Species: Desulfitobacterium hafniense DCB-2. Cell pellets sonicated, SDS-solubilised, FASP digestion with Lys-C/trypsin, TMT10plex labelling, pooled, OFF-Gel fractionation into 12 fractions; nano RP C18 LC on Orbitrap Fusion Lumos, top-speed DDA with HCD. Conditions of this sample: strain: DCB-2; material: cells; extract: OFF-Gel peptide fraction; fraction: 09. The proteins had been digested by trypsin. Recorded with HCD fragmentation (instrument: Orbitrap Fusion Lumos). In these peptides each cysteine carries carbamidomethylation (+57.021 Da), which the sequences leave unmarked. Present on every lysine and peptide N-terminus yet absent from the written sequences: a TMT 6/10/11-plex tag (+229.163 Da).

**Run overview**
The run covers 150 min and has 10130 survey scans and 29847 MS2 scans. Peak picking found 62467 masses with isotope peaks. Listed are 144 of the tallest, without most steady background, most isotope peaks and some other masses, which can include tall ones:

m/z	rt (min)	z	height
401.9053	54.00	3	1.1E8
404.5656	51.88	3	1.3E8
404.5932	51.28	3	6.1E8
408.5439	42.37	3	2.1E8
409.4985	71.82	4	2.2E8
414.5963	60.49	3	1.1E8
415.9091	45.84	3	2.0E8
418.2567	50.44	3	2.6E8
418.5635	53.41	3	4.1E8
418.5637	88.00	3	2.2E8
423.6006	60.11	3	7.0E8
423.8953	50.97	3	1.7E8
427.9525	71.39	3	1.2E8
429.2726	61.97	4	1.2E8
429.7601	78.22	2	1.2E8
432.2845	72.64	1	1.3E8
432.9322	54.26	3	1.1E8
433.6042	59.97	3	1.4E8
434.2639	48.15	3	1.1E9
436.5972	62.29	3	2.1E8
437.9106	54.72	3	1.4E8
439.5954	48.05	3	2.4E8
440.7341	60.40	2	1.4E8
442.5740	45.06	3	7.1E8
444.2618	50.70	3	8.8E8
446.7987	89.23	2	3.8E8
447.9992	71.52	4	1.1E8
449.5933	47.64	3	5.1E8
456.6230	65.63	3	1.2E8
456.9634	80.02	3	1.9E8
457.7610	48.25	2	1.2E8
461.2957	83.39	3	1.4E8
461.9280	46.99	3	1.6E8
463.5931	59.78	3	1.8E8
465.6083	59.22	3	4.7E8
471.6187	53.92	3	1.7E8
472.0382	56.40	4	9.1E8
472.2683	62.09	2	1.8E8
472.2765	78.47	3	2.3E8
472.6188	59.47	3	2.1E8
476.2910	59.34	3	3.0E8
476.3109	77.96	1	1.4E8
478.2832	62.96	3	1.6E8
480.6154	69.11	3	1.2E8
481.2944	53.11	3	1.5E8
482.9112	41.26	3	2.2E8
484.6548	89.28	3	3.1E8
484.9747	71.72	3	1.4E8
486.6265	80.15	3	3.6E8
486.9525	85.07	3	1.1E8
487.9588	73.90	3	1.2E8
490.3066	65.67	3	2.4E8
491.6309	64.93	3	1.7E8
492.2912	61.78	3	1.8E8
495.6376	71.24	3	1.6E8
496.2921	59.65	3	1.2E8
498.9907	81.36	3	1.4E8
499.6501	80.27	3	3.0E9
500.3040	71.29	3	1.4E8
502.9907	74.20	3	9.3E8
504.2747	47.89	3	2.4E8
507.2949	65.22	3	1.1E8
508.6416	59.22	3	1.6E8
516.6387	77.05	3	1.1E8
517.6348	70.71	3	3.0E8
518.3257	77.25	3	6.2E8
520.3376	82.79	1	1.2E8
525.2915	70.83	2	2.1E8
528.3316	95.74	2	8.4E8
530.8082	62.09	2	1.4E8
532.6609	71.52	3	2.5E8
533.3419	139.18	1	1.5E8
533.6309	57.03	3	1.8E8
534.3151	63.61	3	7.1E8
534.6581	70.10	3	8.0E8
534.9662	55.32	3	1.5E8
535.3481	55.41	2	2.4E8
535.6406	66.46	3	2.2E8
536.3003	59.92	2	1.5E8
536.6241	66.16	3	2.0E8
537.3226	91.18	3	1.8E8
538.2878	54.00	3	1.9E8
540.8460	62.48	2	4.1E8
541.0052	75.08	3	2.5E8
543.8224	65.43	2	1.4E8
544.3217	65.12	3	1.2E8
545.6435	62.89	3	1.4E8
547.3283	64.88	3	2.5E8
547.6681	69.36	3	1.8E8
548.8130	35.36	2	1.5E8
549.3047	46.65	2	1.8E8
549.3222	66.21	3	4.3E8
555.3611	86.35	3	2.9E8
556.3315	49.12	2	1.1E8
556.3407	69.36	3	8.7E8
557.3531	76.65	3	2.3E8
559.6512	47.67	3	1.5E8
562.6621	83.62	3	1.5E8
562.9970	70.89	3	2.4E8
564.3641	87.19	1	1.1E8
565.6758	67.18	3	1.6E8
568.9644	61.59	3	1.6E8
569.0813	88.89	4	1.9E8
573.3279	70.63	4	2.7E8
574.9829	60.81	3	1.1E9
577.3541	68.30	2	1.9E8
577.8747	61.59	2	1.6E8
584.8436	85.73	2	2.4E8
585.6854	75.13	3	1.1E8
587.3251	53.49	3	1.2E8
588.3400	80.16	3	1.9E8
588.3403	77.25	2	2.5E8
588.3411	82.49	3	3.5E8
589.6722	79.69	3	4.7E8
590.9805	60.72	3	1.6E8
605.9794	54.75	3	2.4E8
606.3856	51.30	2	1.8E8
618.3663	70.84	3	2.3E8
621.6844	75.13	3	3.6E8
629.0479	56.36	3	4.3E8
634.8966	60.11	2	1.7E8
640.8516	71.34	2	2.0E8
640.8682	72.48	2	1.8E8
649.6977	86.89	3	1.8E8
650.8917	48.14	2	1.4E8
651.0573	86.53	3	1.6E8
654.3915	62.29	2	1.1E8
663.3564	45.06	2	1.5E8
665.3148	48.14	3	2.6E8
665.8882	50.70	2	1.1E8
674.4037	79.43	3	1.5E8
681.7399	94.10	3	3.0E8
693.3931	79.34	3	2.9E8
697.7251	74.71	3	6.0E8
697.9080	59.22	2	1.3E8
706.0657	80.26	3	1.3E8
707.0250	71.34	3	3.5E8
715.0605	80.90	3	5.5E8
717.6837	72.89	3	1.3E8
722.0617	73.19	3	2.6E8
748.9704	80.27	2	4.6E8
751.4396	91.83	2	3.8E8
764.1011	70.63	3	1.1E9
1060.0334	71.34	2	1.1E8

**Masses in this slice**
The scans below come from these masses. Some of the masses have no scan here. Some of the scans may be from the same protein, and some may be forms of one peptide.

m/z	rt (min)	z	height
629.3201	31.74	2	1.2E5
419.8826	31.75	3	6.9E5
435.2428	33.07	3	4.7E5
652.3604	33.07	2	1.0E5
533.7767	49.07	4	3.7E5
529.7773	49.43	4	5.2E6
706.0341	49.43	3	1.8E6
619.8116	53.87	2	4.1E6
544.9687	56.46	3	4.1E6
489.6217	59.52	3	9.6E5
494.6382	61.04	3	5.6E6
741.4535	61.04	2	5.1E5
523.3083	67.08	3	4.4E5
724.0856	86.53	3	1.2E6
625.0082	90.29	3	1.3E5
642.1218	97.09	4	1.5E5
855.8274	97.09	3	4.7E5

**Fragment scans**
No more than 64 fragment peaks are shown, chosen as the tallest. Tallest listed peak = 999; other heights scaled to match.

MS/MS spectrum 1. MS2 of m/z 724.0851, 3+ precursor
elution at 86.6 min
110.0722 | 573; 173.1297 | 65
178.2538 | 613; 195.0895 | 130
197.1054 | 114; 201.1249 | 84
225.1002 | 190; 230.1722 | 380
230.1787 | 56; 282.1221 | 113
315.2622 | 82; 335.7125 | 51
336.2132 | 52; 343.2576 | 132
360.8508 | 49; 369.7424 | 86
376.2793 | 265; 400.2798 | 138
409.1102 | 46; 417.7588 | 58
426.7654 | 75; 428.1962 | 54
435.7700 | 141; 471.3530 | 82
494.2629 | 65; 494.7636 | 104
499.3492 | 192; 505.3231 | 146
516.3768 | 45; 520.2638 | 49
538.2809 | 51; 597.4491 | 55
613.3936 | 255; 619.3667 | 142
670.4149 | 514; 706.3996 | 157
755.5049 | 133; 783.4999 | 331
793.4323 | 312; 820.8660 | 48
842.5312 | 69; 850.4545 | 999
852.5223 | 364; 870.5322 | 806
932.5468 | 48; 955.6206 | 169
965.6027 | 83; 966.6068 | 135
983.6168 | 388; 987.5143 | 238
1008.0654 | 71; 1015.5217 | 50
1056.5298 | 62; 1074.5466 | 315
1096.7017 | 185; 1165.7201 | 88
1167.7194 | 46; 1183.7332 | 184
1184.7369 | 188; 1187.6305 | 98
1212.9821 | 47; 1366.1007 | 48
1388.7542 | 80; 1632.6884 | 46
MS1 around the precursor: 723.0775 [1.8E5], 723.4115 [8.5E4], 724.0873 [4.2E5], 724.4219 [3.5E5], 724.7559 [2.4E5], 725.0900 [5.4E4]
Fragment annotation:
m/z 376.2793: y1 +K
m/z 505.3231: y2 +E
m/z 619.3667: y3 +N
m/z 706.3996: y4 +S
m/z 793.4323: y5 +S
m/z 850.4545: y6 +G
m/z 987.5143: y7 +H
m/z 494.2629: y7²⁺
m/z 1074.5466: y8 +S
m/z 1187.6305: y9 +I
m/z 343.2576: b1 +L
m/z 400.2798: b2 +G
m/z 499.3492: b3 +V
m/z 613.3936: b4 +N
m/z 670.4149: b5 +G
m/z 783.4999: b6 +I
m/z 870.5322: b7 +S
m/z 983.6168: b8 +I
m/z 1096.7017: b9 +I
m/z 1183.7332: b10 +S
m/z 1056.5298: y8-H2O
m/z 852.5223: b7-H2O
m/z 965.6027: b8-H2O
m/z 1165.7201: b10-H2O
m/z 315.2622: a1
m/z 471.3530: a3
m/z 755.5049: a6
m/z 955.6206: a8
m/z 173.1297: int(IS-CO)
m/z 195.0895: int(HG)
m/z 197.1054: int(SH-CO)
m/z 201.1249: int(IS)
m/z 225.1002: int(SH)
m/z 282.1221: int(SHG)
m/z 110.0722: immonium H
m/z 230.1722: intact tag
m/z 1184.7369: b10+i
Suggested sequence: LGVNGISIISHGSSNEK
Match probability: 0.99
Source protein: Phosphate acyltransferase (plsX, B8FRS7)

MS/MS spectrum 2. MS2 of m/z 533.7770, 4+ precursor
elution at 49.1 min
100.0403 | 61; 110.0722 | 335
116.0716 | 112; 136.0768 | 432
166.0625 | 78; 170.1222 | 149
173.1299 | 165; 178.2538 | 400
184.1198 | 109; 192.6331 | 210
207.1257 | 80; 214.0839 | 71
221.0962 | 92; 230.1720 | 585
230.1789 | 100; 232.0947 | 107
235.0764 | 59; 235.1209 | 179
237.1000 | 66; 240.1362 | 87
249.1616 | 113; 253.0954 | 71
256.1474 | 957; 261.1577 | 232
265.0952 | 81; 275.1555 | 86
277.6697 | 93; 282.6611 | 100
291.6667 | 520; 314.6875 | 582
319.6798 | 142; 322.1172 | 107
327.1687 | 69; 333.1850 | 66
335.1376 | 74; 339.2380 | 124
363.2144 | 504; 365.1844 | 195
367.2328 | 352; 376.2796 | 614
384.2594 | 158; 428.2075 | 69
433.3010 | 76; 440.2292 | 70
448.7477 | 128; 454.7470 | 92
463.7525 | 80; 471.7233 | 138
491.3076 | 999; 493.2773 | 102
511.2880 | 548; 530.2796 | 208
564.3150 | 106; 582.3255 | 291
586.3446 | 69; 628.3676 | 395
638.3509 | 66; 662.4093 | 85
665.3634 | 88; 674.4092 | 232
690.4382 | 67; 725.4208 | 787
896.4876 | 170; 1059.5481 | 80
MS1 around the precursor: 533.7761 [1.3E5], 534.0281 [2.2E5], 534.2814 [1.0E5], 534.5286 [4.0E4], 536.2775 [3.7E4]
Fragment annotation: no ion series assigned
Suggested sequence: no confident match

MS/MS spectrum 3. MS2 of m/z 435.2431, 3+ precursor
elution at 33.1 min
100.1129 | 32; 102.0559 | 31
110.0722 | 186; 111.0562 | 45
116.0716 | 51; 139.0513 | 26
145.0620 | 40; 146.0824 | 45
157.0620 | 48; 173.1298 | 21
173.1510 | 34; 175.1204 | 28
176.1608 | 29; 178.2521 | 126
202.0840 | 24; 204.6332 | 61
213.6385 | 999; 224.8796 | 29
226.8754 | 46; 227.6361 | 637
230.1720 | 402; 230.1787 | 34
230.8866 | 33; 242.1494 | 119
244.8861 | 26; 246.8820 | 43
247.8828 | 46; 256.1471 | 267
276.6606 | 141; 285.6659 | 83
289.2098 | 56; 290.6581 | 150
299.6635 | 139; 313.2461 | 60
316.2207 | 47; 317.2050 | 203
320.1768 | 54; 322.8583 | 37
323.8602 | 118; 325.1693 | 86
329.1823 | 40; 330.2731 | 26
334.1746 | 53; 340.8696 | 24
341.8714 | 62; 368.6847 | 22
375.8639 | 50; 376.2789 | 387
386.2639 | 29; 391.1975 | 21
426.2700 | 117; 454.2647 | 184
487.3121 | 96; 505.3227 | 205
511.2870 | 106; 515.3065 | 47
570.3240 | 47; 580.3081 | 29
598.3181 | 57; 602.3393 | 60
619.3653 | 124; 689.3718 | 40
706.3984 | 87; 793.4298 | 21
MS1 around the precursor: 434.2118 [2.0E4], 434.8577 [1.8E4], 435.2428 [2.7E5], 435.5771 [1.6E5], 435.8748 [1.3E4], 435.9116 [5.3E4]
Against scan 1, this peptide measures about 866.53 Da lighter. The peaks in common include that scan's y1, y2, y3, y4 and y5. Shifted by that mass: that scan's b10 to 317.2050 (b1 here).
Fragment annotation:
m/z 376.2789: y1 +K
m/z 505.3227: y2 +E
m/z 619.3653: y3 +N
m/z 706.3984: y4 +S
m/z 793.4298: y5 +S
m/z 317.2050: b1 +S
m/z 454.2647: b2 +H
m/z 227.6361: b2²⁺
m/z 511.2870: b3 +G
m/z 256.1471: b3²⁺
m/z 598.3181: b4 +S
m/z 299.6635: b4²⁺
m/z 487.3121: y2-H2O
m/z 602.3393: y3-NH3
m/z 689.3718: y4-NH3
m/z 580.3081: b4-H2O
m/z 290.6581: b4-H2O²⁺
m/z 334.1746: b5-H2O²⁺
m/z 391.1975: b6-H2O²⁺
m/z 289.2098: a1
m/z 426.2700: a2
m/z 570.3240: a4
m/z 145.0620: int(GS)
m/z 202.0840: int(SN)
m/z 102.0559: immonium E
m/z 110.0722: immonium H
m/z 230.1720: intact tag
Suggested sequence: SHGSSNEK
Match probability: 0.99
Source protein: Phosphate acyltransferase (plsX, B8FRS7)

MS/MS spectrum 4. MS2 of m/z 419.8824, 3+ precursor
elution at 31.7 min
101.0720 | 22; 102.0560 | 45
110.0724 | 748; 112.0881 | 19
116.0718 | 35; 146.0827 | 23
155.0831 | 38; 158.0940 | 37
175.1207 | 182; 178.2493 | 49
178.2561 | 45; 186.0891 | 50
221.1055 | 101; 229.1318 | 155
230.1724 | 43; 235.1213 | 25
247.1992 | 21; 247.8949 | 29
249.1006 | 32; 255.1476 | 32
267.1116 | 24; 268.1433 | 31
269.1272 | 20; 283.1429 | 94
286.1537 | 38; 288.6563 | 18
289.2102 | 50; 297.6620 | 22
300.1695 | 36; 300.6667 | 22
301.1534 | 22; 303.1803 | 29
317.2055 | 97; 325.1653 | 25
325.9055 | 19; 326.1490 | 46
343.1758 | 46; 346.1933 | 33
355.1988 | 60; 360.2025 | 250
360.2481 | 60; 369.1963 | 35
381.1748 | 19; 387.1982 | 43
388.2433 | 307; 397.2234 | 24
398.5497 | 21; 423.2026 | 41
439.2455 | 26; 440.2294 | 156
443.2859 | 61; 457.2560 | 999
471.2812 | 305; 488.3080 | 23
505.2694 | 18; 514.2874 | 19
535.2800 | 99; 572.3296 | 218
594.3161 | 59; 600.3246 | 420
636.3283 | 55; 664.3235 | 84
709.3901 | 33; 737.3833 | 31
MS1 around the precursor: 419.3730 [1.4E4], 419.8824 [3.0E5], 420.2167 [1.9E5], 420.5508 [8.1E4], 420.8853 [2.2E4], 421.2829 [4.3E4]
Fragment annotation:
m/z 175.1207: y1 +R
m/z 303.1803: y2 +Q
m/z 360.2025: y3 +G
m/z 457.2560: y4 +P
m/z 229.1318: y4²⁺
m/z 594.3161: y5 +H
m/z 297.6620: y5²⁺
m/z 317.2055: b1 +S
m/z 388.2433: b2 +A
m/z 535.2800: b3 +M[+15.9949]
m/z 664.3235: b4 +E
m/z 158.0940: y1-NH3
m/z 286.1537: y2-NH3
m/z 343.1758: y3-NH3
m/z 439.2455: y4-H2O
m/z 440.2294: y4-NH3
m/z 471.2812: b3-CH4SO
m/z 600.3246: b4-CH4SO
m/z 737.3833: b5-CH4SO
m/z 289.2102: a1
m/z 360.2481: a2
m/z 636.3283: a4
m/z 398.5497: parent-CH4SO³⁺
m/z 155.0831: int(PG)
m/z 186.0891: int(GQ)
m/z 235.1213: int(HP)
m/z 249.1006: int(EH-H2O)
m/z 267.1116: int(EH)
m/z 283.1429: int(PGQ)
m/z 101.0720: immonium Q
m/z 102.0560: immonium E
m/z 110.0724: immonium H
m/z 112.0881: immonium R-NH3
m/z 230.1724: intact tag
Suggested sequence: SAM[+15.9949]EHPGQR
Match probability: 0.99
Source protein: DNA topoisomerase 3 (topB, B8FZ29)

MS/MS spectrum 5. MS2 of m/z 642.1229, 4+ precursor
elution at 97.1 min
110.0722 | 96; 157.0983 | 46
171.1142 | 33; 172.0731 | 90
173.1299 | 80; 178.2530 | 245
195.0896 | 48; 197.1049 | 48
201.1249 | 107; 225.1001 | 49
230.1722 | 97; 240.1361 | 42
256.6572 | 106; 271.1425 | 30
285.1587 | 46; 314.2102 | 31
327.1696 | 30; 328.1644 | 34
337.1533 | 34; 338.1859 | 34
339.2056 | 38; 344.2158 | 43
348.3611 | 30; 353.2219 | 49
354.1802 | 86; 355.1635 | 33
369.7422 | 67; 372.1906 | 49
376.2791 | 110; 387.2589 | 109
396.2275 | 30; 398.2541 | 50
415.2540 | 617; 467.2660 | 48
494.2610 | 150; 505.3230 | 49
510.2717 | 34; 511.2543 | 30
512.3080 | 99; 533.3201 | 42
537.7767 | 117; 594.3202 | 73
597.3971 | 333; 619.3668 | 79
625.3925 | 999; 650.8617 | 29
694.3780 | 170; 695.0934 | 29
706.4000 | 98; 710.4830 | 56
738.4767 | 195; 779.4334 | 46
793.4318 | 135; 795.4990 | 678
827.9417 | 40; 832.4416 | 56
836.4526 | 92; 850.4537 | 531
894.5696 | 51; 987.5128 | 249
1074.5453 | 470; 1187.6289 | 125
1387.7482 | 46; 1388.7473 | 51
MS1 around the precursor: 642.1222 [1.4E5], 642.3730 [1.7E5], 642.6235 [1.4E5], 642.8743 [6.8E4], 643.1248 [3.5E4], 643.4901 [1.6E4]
Against scan 1, the neutral mass is about 395.23 Da heavier. Shared peaks include that scan's y3, y4, y5, y6, y7, y7²⁺, y8 and y9. Shifted by that mass: that scan's b1 to 738.4767 (b6 here), b2 to 795.4990 (b7 here), b3 to 894.5696 (b8 here).
Fragment annotation:
m/z 376.2791: y1 +K
m/z 505.3230: y2 +E
m/z 619.3668: y3 +N
m/z 706.4000: y4 +S
m/z 793.4318: y5 +S
m/z 850.4537: y6 +G
m/z 987.5128: y7 +H
m/z 494.2610: y7²⁺
m/z 1074.5453: y8 +S
m/z 537.7767: y8²⁺
m/z 1187.6289: y9 +I
m/z 594.3202: y9²⁺
m/z 650.8617: y10²⁺ +I
m/z 1387.7482: y11 +S
m/z 694.3780: y11²⁺
m/z 779.4334: y13²⁺ +GI
m/z 836.4526: y14²⁺ +N
m/z 344.2158: b2 +GG
m/z 415.2540: b3 +A
m/z 512.3080: b4 +P
m/z 625.3925: b5 +L
m/z 738.4767: b6 +L
m/z 795.4990: b7 +G
m/z 894.5696: b8 +V
m/z 832.4416: y6-H2O
m/z 827.9417: y14-NH3²⁺
m/z 387.2589: a3
m/z 597.3971: a5
m/z 710.4830: a6
m/z 157.0983: int(GV)
m/z 171.1142: int(LG)
m/z 172.0731: int(NG)
m/z 173.1299: int(IS-CO)
m/z 195.0896: int(HG)
m/z 197.1049: int(SH-CO)
m/z 201.1249: int(IS)
m/z 225.1001: int(SH)
m/z 271.1425: int(GVN)
m/z 285.1587: int(NGI)
m/z 314.2102: int(ISI)
m/z 328.1644: int(GVNG)
m/z 338.1859: int(ISH)
m/z 339.2056: int(GAPL)
m/z 372.1906: int(NGIS)
m/z 110.0722: immonium H
m/z 230.1722: intact tag
m/z 1388.7473: y11+i
Suggested sequence: GGAPLLGVNGISIISHGSSNEK
Match probability: 0.99
Source protein: Phosphate acyltransferase (plsX, B8FRS7)

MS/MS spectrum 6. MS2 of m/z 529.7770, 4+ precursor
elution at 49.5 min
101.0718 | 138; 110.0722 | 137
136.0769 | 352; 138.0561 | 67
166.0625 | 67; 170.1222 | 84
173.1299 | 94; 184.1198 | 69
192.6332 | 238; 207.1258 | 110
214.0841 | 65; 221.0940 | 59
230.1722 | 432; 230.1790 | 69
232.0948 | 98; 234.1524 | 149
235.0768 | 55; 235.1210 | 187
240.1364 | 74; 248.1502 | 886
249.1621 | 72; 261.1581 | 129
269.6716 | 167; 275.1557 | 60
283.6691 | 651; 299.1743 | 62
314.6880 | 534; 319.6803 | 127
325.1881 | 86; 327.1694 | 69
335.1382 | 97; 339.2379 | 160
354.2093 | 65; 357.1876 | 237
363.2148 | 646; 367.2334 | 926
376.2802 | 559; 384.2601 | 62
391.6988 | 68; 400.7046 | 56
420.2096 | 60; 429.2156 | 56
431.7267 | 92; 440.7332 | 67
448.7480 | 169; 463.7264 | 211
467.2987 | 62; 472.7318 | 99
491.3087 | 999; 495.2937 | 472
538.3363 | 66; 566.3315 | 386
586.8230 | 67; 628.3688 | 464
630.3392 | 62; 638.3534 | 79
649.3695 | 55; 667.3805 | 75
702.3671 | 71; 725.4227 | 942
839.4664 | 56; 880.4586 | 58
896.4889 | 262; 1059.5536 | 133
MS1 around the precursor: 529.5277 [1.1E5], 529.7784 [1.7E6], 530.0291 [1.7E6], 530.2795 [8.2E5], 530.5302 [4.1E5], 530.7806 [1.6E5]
Fragment annotation:
m/z 376.2802: y1 +K
m/z 491.3087: y2 +D
m/z 628.3688: y3 +H
m/z 314.6880: y3²⁺
m/z 725.4227: y4 +P
m/z 363.2148: y4²⁺
m/z 839.4664: y5 +N
m/z 896.4889: y6 +G
m/z 448.7480: y6²⁺
m/z 1059.5536: y7 +Y
m/z 586.8230: y8²⁺ +L
m/z 630.3392: y9²⁺ +S
m/z 702.3671: y11²⁺ +SG
m/z 367.2334: b1 +H
m/z 184.1198: b1²⁺
m/z 495.2937: b2 +Q
m/z 248.1502: b2²⁺
m/z 566.3315: b3 +A
m/z 283.6691: b3²⁺
m/z 357.1876: b4²⁺ +M[+15.9949]
m/z 400.7046: b5²⁺ +S
m/z 429.2156: b6²⁺ +G
m/z 472.7318: b7²⁺ +S
m/z 354.2093: y4-H2O²⁺
m/z 275.1557: b3-NH3²⁺
m/z 649.3695: b4-CH4SO
m/z 391.6988: b5-H2O²⁺
m/z 420.2096: b6-H2O²⁺
m/z 880.4586: b7-CH4SO
m/z 463.7264: b7-H2O²⁺
m/z 339.2379: a1
m/z 467.2987: a2
m/z 538.3363: a3
m/z 207.1258: int(PH-CO)
m/z 214.0841: int(SGS-H2O)
m/z 221.0940: int(YG)
m/z 232.0948: int(SGS)
m/z 235.0768: int(M[+15.9949]S)
m/z 235.1210: int(PH)
m/z 335.1382: int(YGN)
m/z 101.0718: immonium Q
m/z 110.0722: immonium H
m/z 136.0769: immonium Y
m/z 230.1722: intact tag
Suggested sequence: HQAM[+15.9949]SGSLYGNPHDK
Match probability: 0.99
Source protein: Citrate lyase alpha chain (Dhaf_4206, B8FTX1)

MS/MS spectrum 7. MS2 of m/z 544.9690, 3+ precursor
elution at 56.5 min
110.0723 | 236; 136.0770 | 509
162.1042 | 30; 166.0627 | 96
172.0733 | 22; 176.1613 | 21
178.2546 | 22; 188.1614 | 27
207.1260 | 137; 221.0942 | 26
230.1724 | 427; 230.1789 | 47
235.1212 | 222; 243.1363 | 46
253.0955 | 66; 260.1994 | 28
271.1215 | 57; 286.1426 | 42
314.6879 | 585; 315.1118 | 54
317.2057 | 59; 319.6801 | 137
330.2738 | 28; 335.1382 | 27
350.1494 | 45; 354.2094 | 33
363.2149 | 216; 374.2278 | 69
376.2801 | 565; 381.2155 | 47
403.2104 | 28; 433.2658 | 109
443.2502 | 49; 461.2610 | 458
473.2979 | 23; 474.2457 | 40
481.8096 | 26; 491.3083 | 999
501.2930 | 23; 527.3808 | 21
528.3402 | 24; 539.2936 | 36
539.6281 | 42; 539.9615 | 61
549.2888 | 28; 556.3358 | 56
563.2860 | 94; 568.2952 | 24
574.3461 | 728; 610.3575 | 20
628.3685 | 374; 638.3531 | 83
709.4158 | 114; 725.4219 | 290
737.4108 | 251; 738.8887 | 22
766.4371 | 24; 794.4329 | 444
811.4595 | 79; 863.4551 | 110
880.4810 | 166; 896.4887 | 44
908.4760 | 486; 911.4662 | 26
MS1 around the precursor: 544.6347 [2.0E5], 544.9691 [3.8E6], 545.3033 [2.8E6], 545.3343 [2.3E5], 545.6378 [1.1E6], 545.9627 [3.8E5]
Compared with scan 6, the neutral mass is about 483.19 Da lighter. Shared peaks include that scan's y1, y2, y3, y3²⁺, y4, y4²⁺ and y6.
Fragment annotation:
m/z 376.2801: y1 +K
m/z 491.3083: y2 +D
m/z 628.3685: y3 +H
m/z 314.6879: y3²⁺
m/z 725.4219: y4 +P
m/z 363.2149: y4²⁺
m/z 896.4887: y6 +GN
m/z 317.2057: b1 +S
m/z 374.2278: b2 +G
m/z 461.2610: b3 +S
m/z 574.3461: b4 +L
m/z 737.4108: b5 +Y
m/z 794.4329: b6 +G
m/z 908.4760: b7 +N
m/z 473.2979: y2-H2O
m/z 610.3575: y3-H2O
m/z 354.2094: y4-H2O²⁺
m/z 443.2502: b3-H2O
m/z 556.3358: b4-H2O
m/z 563.2860: b9-NH3²⁺
m/z 433.2658: a3
m/z 709.4158: a5
m/z 766.4371: a6
m/z 880.4810: a7
m/z 539.2936: parent-NH3³⁺
m/z 172.0733: int(GN)
m/z 207.1260: int(PH-CO)
m/z 221.0942: int(YG)
m/z 235.1212: int(PH)
m/z 253.0955: int(HD)
m/z 335.1382: int(YGN)
m/z 350.1494: int(PHD)
m/z 110.0723: immonium H
m/z 136.0770: immonium Y
m/z 230.1724: intact tag
m/z 539.6281: parent-NH3³⁺+i
m/z 539.9615: parent-NH3³⁺+2i
Suggested sequence: SGSLYGNPHDK
Match probability: 0.99
Source protein: Citrate lyase alpha chain (Dhaf_4206, B8FTX1)

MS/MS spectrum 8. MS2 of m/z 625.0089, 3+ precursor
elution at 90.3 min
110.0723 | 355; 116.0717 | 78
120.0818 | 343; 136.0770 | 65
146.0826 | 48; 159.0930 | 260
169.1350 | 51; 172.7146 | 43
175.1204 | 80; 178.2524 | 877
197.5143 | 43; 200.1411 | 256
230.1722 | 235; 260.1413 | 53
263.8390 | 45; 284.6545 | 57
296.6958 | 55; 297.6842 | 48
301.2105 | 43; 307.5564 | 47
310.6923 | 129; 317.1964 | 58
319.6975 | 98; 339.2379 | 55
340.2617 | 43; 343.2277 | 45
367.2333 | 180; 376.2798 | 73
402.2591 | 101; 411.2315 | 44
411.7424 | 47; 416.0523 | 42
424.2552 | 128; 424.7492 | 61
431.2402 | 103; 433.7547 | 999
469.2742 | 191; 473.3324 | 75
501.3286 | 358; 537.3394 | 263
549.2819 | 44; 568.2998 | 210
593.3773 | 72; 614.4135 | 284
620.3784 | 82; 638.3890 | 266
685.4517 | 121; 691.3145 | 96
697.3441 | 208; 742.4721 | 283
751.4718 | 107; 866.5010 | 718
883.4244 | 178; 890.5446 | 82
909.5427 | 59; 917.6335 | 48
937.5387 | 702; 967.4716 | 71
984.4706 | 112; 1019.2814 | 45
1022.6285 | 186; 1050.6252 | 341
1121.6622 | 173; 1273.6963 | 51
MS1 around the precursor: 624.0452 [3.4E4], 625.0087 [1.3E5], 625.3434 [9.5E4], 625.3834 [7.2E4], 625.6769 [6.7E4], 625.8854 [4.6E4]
Fragment annotation:
m/z 175.1204: y1 +R
m/z 317.1964: y3 +AA
m/z 431.2402: y4 +N
m/z 568.2998: y5 +H
m/z 284.6545: y5²⁺
m/z 697.3441: y6 +E
m/z 883.4244: y7 +W
m/z 984.4706: y8 +T
m/z 301.2105: b1 +A
m/z 402.2591: b2 +T
m/z 501.3286: b3 +V
m/z 614.4135: b4 +L
m/z 685.4517: b5 +A
m/z 742.4721: b6 +G
m/z 473.3324: a3
m/z 110.0723: immonium H
m/z 120.0818: immonium F
m/z 159.0930: immonium W
m/z 230.1722: intact tag
Suggested sequence: ATVLAGFTWEHNAAR
Match probability: 0.99
Source protein: Glycosyl transferase group 1 (Dhaf_4495, B8FWJ8)

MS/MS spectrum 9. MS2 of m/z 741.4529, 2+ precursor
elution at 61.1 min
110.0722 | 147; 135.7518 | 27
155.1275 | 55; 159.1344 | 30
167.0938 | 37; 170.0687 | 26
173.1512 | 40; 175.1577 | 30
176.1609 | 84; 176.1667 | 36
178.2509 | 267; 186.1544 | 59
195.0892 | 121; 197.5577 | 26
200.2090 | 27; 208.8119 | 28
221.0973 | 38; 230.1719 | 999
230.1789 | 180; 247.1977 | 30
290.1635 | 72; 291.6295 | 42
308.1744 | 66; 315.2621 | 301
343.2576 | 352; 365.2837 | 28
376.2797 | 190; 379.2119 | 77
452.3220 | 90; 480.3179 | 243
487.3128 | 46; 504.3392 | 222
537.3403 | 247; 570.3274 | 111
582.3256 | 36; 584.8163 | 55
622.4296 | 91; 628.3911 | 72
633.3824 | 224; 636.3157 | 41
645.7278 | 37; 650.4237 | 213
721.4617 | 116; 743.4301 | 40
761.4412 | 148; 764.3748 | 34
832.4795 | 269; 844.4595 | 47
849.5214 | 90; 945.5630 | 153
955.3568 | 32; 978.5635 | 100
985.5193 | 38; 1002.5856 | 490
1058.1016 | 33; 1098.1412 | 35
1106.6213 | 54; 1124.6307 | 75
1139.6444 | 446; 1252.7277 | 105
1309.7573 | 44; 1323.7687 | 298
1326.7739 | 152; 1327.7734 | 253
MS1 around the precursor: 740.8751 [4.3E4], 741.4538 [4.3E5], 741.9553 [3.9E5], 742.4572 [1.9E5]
Fragment annotation:
m/z 376.2797: y1 +K
m/z 504.3392: y2 +Q
m/z 633.3824: y3 +E
m/z 761.4412: y4 +Q
m/z 832.4795: y5 +A
m/z 945.5630: y6 +L
m/z 1002.5856: y7 +G
m/z 1139.6444: y8 +H
m/z 570.3274: y8²⁺
m/z 343.2576: b1 +I
m/z 480.3179: b2 +H
m/z 537.3403: b3 +G
m/z 650.4237: b4 +L
m/z 721.4617: b5 +A
m/z 849.5214: b6 +Q
m/z 978.5635: b7 +E
m/z 1106.6213: b8 +Q
m/z 487.3128: y2-NH3
m/z 743.4301: y4-H2O
m/z 315.2621: a1
m/z 452.3220: a2
m/z 622.4296: a4
m/z 167.0938: int(HG-CO)
m/z 195.0892: int(HG)
m/z 308.1744: int(HGL)
m/z 379.2119: int(HGLA)
m/z 110.0722: immonium H
m/z 230.1719: intact tag
Suggested sequence: IHGLAQEQK
Match probability: 0.99
Source protein: Tryptophan synthase alpha chain (trpA, B8FVH7)

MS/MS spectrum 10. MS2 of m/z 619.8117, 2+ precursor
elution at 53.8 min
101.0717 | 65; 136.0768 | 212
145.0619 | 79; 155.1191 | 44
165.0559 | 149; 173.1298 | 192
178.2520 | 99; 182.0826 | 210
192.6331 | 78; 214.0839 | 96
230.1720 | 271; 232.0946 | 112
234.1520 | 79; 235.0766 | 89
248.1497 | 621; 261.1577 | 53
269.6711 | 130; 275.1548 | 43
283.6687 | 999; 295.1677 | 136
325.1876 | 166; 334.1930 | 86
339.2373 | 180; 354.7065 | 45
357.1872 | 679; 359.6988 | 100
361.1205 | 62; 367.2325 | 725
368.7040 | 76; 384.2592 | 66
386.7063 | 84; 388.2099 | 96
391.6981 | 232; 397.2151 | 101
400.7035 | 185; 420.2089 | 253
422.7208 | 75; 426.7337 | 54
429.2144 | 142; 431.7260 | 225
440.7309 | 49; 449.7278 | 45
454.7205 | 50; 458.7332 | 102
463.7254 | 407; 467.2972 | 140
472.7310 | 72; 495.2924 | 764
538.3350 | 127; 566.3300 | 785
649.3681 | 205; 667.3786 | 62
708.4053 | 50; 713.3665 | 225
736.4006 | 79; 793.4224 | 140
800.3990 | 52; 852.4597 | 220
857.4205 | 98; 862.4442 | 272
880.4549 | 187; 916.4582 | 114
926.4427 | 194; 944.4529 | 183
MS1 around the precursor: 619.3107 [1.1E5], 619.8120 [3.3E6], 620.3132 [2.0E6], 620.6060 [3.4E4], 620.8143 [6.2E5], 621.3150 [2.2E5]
Against scan 6, this peptide measures about 877.47 Da lighter. The peaks in common include scan 6's b1, b2, b3, b4²⁺, b5²⁺, b6²⁺ and b7²⁺. Shifted by that mass: that scan's y7 to 182.0826 (y1 here).
Fragment annotation:
m/z 182.0826: y1 +Y
m/z 295.1677: y2 +L
m/z 367.2325: b1 +H
m/z 495.2924: b2 +Q
m/z 566.3300: b3 +A
m/z 713.3665: b4 +M[+15.9949]
m/z 357.1872: b4²⁺
m/z 800.3990: b5 +S
m/z 400.7035: b5²⁺
m/z 857.4205: b6 +G
m/z 429.2144: b6²⁺
m/z 944.4529: b7 +S
m/z 472.7310: b7²⁺
m/z 649.3681: b4-CH4SO
m/z 736.4006: b5-CH4SO
m/z 391.6981: b5-H2O²⁺
m/z 793.4224: b6-CH4SO
m/z 420.2089: b6-H2O²⁺
m/z 880.4549: b7-CH4SO
m/z 926.4427: b7-H2O
m/z 463.7254: b7-H2O²⁺
m/z 339.2373: a1
m/z 467.2972: a2
m/z 538.3350: a3
m/z 916.4582: a7
m/z 145.0619: int(SG)
m/z 214.0839: int(SGS-H2O)
m/z 232.0946: int(SGS)
m/z 235.0766: int(M[+15.9949]S)
m/z 101.0717: immonium Q
m/z 136.0768: immonium Y
m/z 230.1720: intact tag
Suggested sequence: HQAM[+15.9949]SGSLY
Match probability: 0.99
Source protein: Citrate lyase alpha chain (Dhaf_4206, B8FTX1)

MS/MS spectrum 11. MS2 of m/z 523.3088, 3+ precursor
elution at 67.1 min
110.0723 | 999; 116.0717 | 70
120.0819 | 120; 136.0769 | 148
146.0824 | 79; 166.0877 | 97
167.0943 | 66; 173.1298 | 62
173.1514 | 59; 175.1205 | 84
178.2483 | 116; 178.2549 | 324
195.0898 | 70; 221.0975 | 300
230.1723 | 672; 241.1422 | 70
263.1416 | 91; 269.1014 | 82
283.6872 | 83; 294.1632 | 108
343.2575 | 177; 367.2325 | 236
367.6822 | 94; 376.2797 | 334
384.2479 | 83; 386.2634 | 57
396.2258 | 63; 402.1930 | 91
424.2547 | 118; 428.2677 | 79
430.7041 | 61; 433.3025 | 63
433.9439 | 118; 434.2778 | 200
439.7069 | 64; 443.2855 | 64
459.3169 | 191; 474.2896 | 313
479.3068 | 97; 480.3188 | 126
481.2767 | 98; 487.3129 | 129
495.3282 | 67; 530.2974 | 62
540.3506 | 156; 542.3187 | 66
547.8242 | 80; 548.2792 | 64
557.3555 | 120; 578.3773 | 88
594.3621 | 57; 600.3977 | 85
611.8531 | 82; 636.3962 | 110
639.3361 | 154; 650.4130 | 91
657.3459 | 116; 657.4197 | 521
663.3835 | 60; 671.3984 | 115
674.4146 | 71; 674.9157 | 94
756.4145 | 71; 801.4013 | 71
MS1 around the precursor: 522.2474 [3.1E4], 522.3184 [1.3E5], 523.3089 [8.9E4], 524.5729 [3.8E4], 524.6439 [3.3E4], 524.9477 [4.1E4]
Fragment annotation: no ion series assigned
Suggested sequence: unidentified

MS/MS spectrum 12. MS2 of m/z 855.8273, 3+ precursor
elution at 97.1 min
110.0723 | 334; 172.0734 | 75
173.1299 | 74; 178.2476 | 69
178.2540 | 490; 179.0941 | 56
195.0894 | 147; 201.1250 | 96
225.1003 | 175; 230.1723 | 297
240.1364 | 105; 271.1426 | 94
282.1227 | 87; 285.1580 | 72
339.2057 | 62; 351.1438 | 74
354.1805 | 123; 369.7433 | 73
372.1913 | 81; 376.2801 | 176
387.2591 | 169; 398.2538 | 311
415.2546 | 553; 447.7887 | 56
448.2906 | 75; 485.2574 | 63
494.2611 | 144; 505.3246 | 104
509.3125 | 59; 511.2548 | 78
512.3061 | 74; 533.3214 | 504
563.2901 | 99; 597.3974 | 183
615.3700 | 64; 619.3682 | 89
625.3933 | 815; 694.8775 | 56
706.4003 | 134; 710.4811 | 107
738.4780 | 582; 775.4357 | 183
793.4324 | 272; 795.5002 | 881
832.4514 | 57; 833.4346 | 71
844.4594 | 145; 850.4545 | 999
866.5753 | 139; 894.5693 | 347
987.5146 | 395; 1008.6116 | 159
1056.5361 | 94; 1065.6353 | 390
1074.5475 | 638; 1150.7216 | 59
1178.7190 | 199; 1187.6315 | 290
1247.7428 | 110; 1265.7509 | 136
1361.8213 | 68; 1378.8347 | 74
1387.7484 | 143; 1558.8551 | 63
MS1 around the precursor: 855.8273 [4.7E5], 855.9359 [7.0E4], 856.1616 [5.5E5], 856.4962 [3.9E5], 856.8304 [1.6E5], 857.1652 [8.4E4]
Same neutral mass as scan 5, at another charge and at about the same time. The peaks in common include that scan's y4, y5, y6, y7, y7²⁺, y8, y9 and y11.
Fragment annotation:
m/z 376.2801: y1 +K
m/z 505.3246: y2 +E
m/z 619.3682: y3 +N
m/z 706.4003: y4 +S
m/z 793.4324: y5 +S
m/z 850.4545: y6 +G
m/z 987.5146: y7 +H
m/z 494.2611: y7²⁺
m/z 1074.5475: y8 +S
m/z 1187.6315: y9 +I
m/z 1387.7484: y11 +SI
m/z 415.2546: b3 +GGA
m/z 512.3061: b4 +P
m/z 625.3933: b5 +L
m/z 738.4780: b6 +L
m/z 795.5002: b7 +G
m/z 894.5693: b8 +V
m/z 1008.6116: b9 +N
m/z 1065.6353: b10 +G
m/z 1178.7190: b11 +I
m/z 1265.7509: b12 +S
m/z 1378.8347: b13 +I
m/z 832.4514: y6-H2O
m/z 833.4346: y6-NH3
m/z 485.2574: y7-H2O²⁺
m/z 1056.5361: y8-H2O
m/z 1247.7428: b12-H2O
m/z 1361.8213: b13-NH3
m/z 387.2591: a3
m/z 597.3974: a5
m/z 710.4811: a6
m/z 866.5753: a8
m/z 1150.7216: a11
m/z 172.0734: int(NG)
m/z 173.1299: int(IS-CO)
m/z 195.0894: int(HG)
m/z 201.1250: int(IS)
m/z 225.1003: int(SH)
m/z 271.1426: int(GVN)
m/z 282.1227: int(SHG)
m/z 285.1580: int(NGI)
m/z 339.2057: int(GAPL)
m/z 372.1913: int(NGIS)
m/z 110.0723: immonium H
m/z 230.1723: intact tag
Suggested sequence: GGAPLLGVNGISIISHGSSNEK
Match probability: 0.99
Source protein: Phosphate acyltransferase (plsX, B8FRS7)

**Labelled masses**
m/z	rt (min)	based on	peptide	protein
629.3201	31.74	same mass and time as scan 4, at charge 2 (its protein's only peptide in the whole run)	SAM[+15.9949]EHPGQR	topB (rests on one peptide)
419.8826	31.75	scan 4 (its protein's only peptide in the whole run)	SAM[+15.9949]EHPGQR	topB (rests on one peptide)
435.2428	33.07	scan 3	SHGSSNEK	plsX
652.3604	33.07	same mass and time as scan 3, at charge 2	SHGSSNEK	plsX
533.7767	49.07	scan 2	unknown	-
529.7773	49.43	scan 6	HQAM[+15.9949]SGSLYGNPHDK	Citrate lyase alpha chain (B8FTX1)
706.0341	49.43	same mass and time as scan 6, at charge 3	HQAM[+15.9949]SGSLYGNPHDK	Citrate lyase alpha chain (B8FTX1)
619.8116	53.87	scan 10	HQAM[+15.9949]SGSLY	Citrate lyase alpha chain (B8FTX1)
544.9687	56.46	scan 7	SGSLYGNPHDK	Citrate lyase alpha chain (B8FTX1)
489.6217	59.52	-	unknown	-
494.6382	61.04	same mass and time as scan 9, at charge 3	IHGLAQEQK	trpA
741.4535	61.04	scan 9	IHGLAQEQK	trpA
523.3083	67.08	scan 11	unknown	-
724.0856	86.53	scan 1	LGVNGISIISHGSSNEK	plsX
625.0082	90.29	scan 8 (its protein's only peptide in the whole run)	ATVLAGFTWEHNAAR	Glycosyl transferase group 1 (B8FWJ8) (rests on one peptide)
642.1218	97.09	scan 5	GGAPLLGVNGISIISHGSSNEK	plsX
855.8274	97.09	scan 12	GGAPLLGVNGISIISHGSSNEK	plsX

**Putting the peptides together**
- Scans 1, 3, 5 and 12: 3 peptides of Phosphate acyltransferase (plsX, B8FRS7). These scans cover residues 280-301 of its 334 residues.
- Scans 6, 7 and 10: 3 peptides of Citrate lyase alpha chain (Dhaf_4206, B8FTX1). These scans cover residues 351-365 of its 518 residues.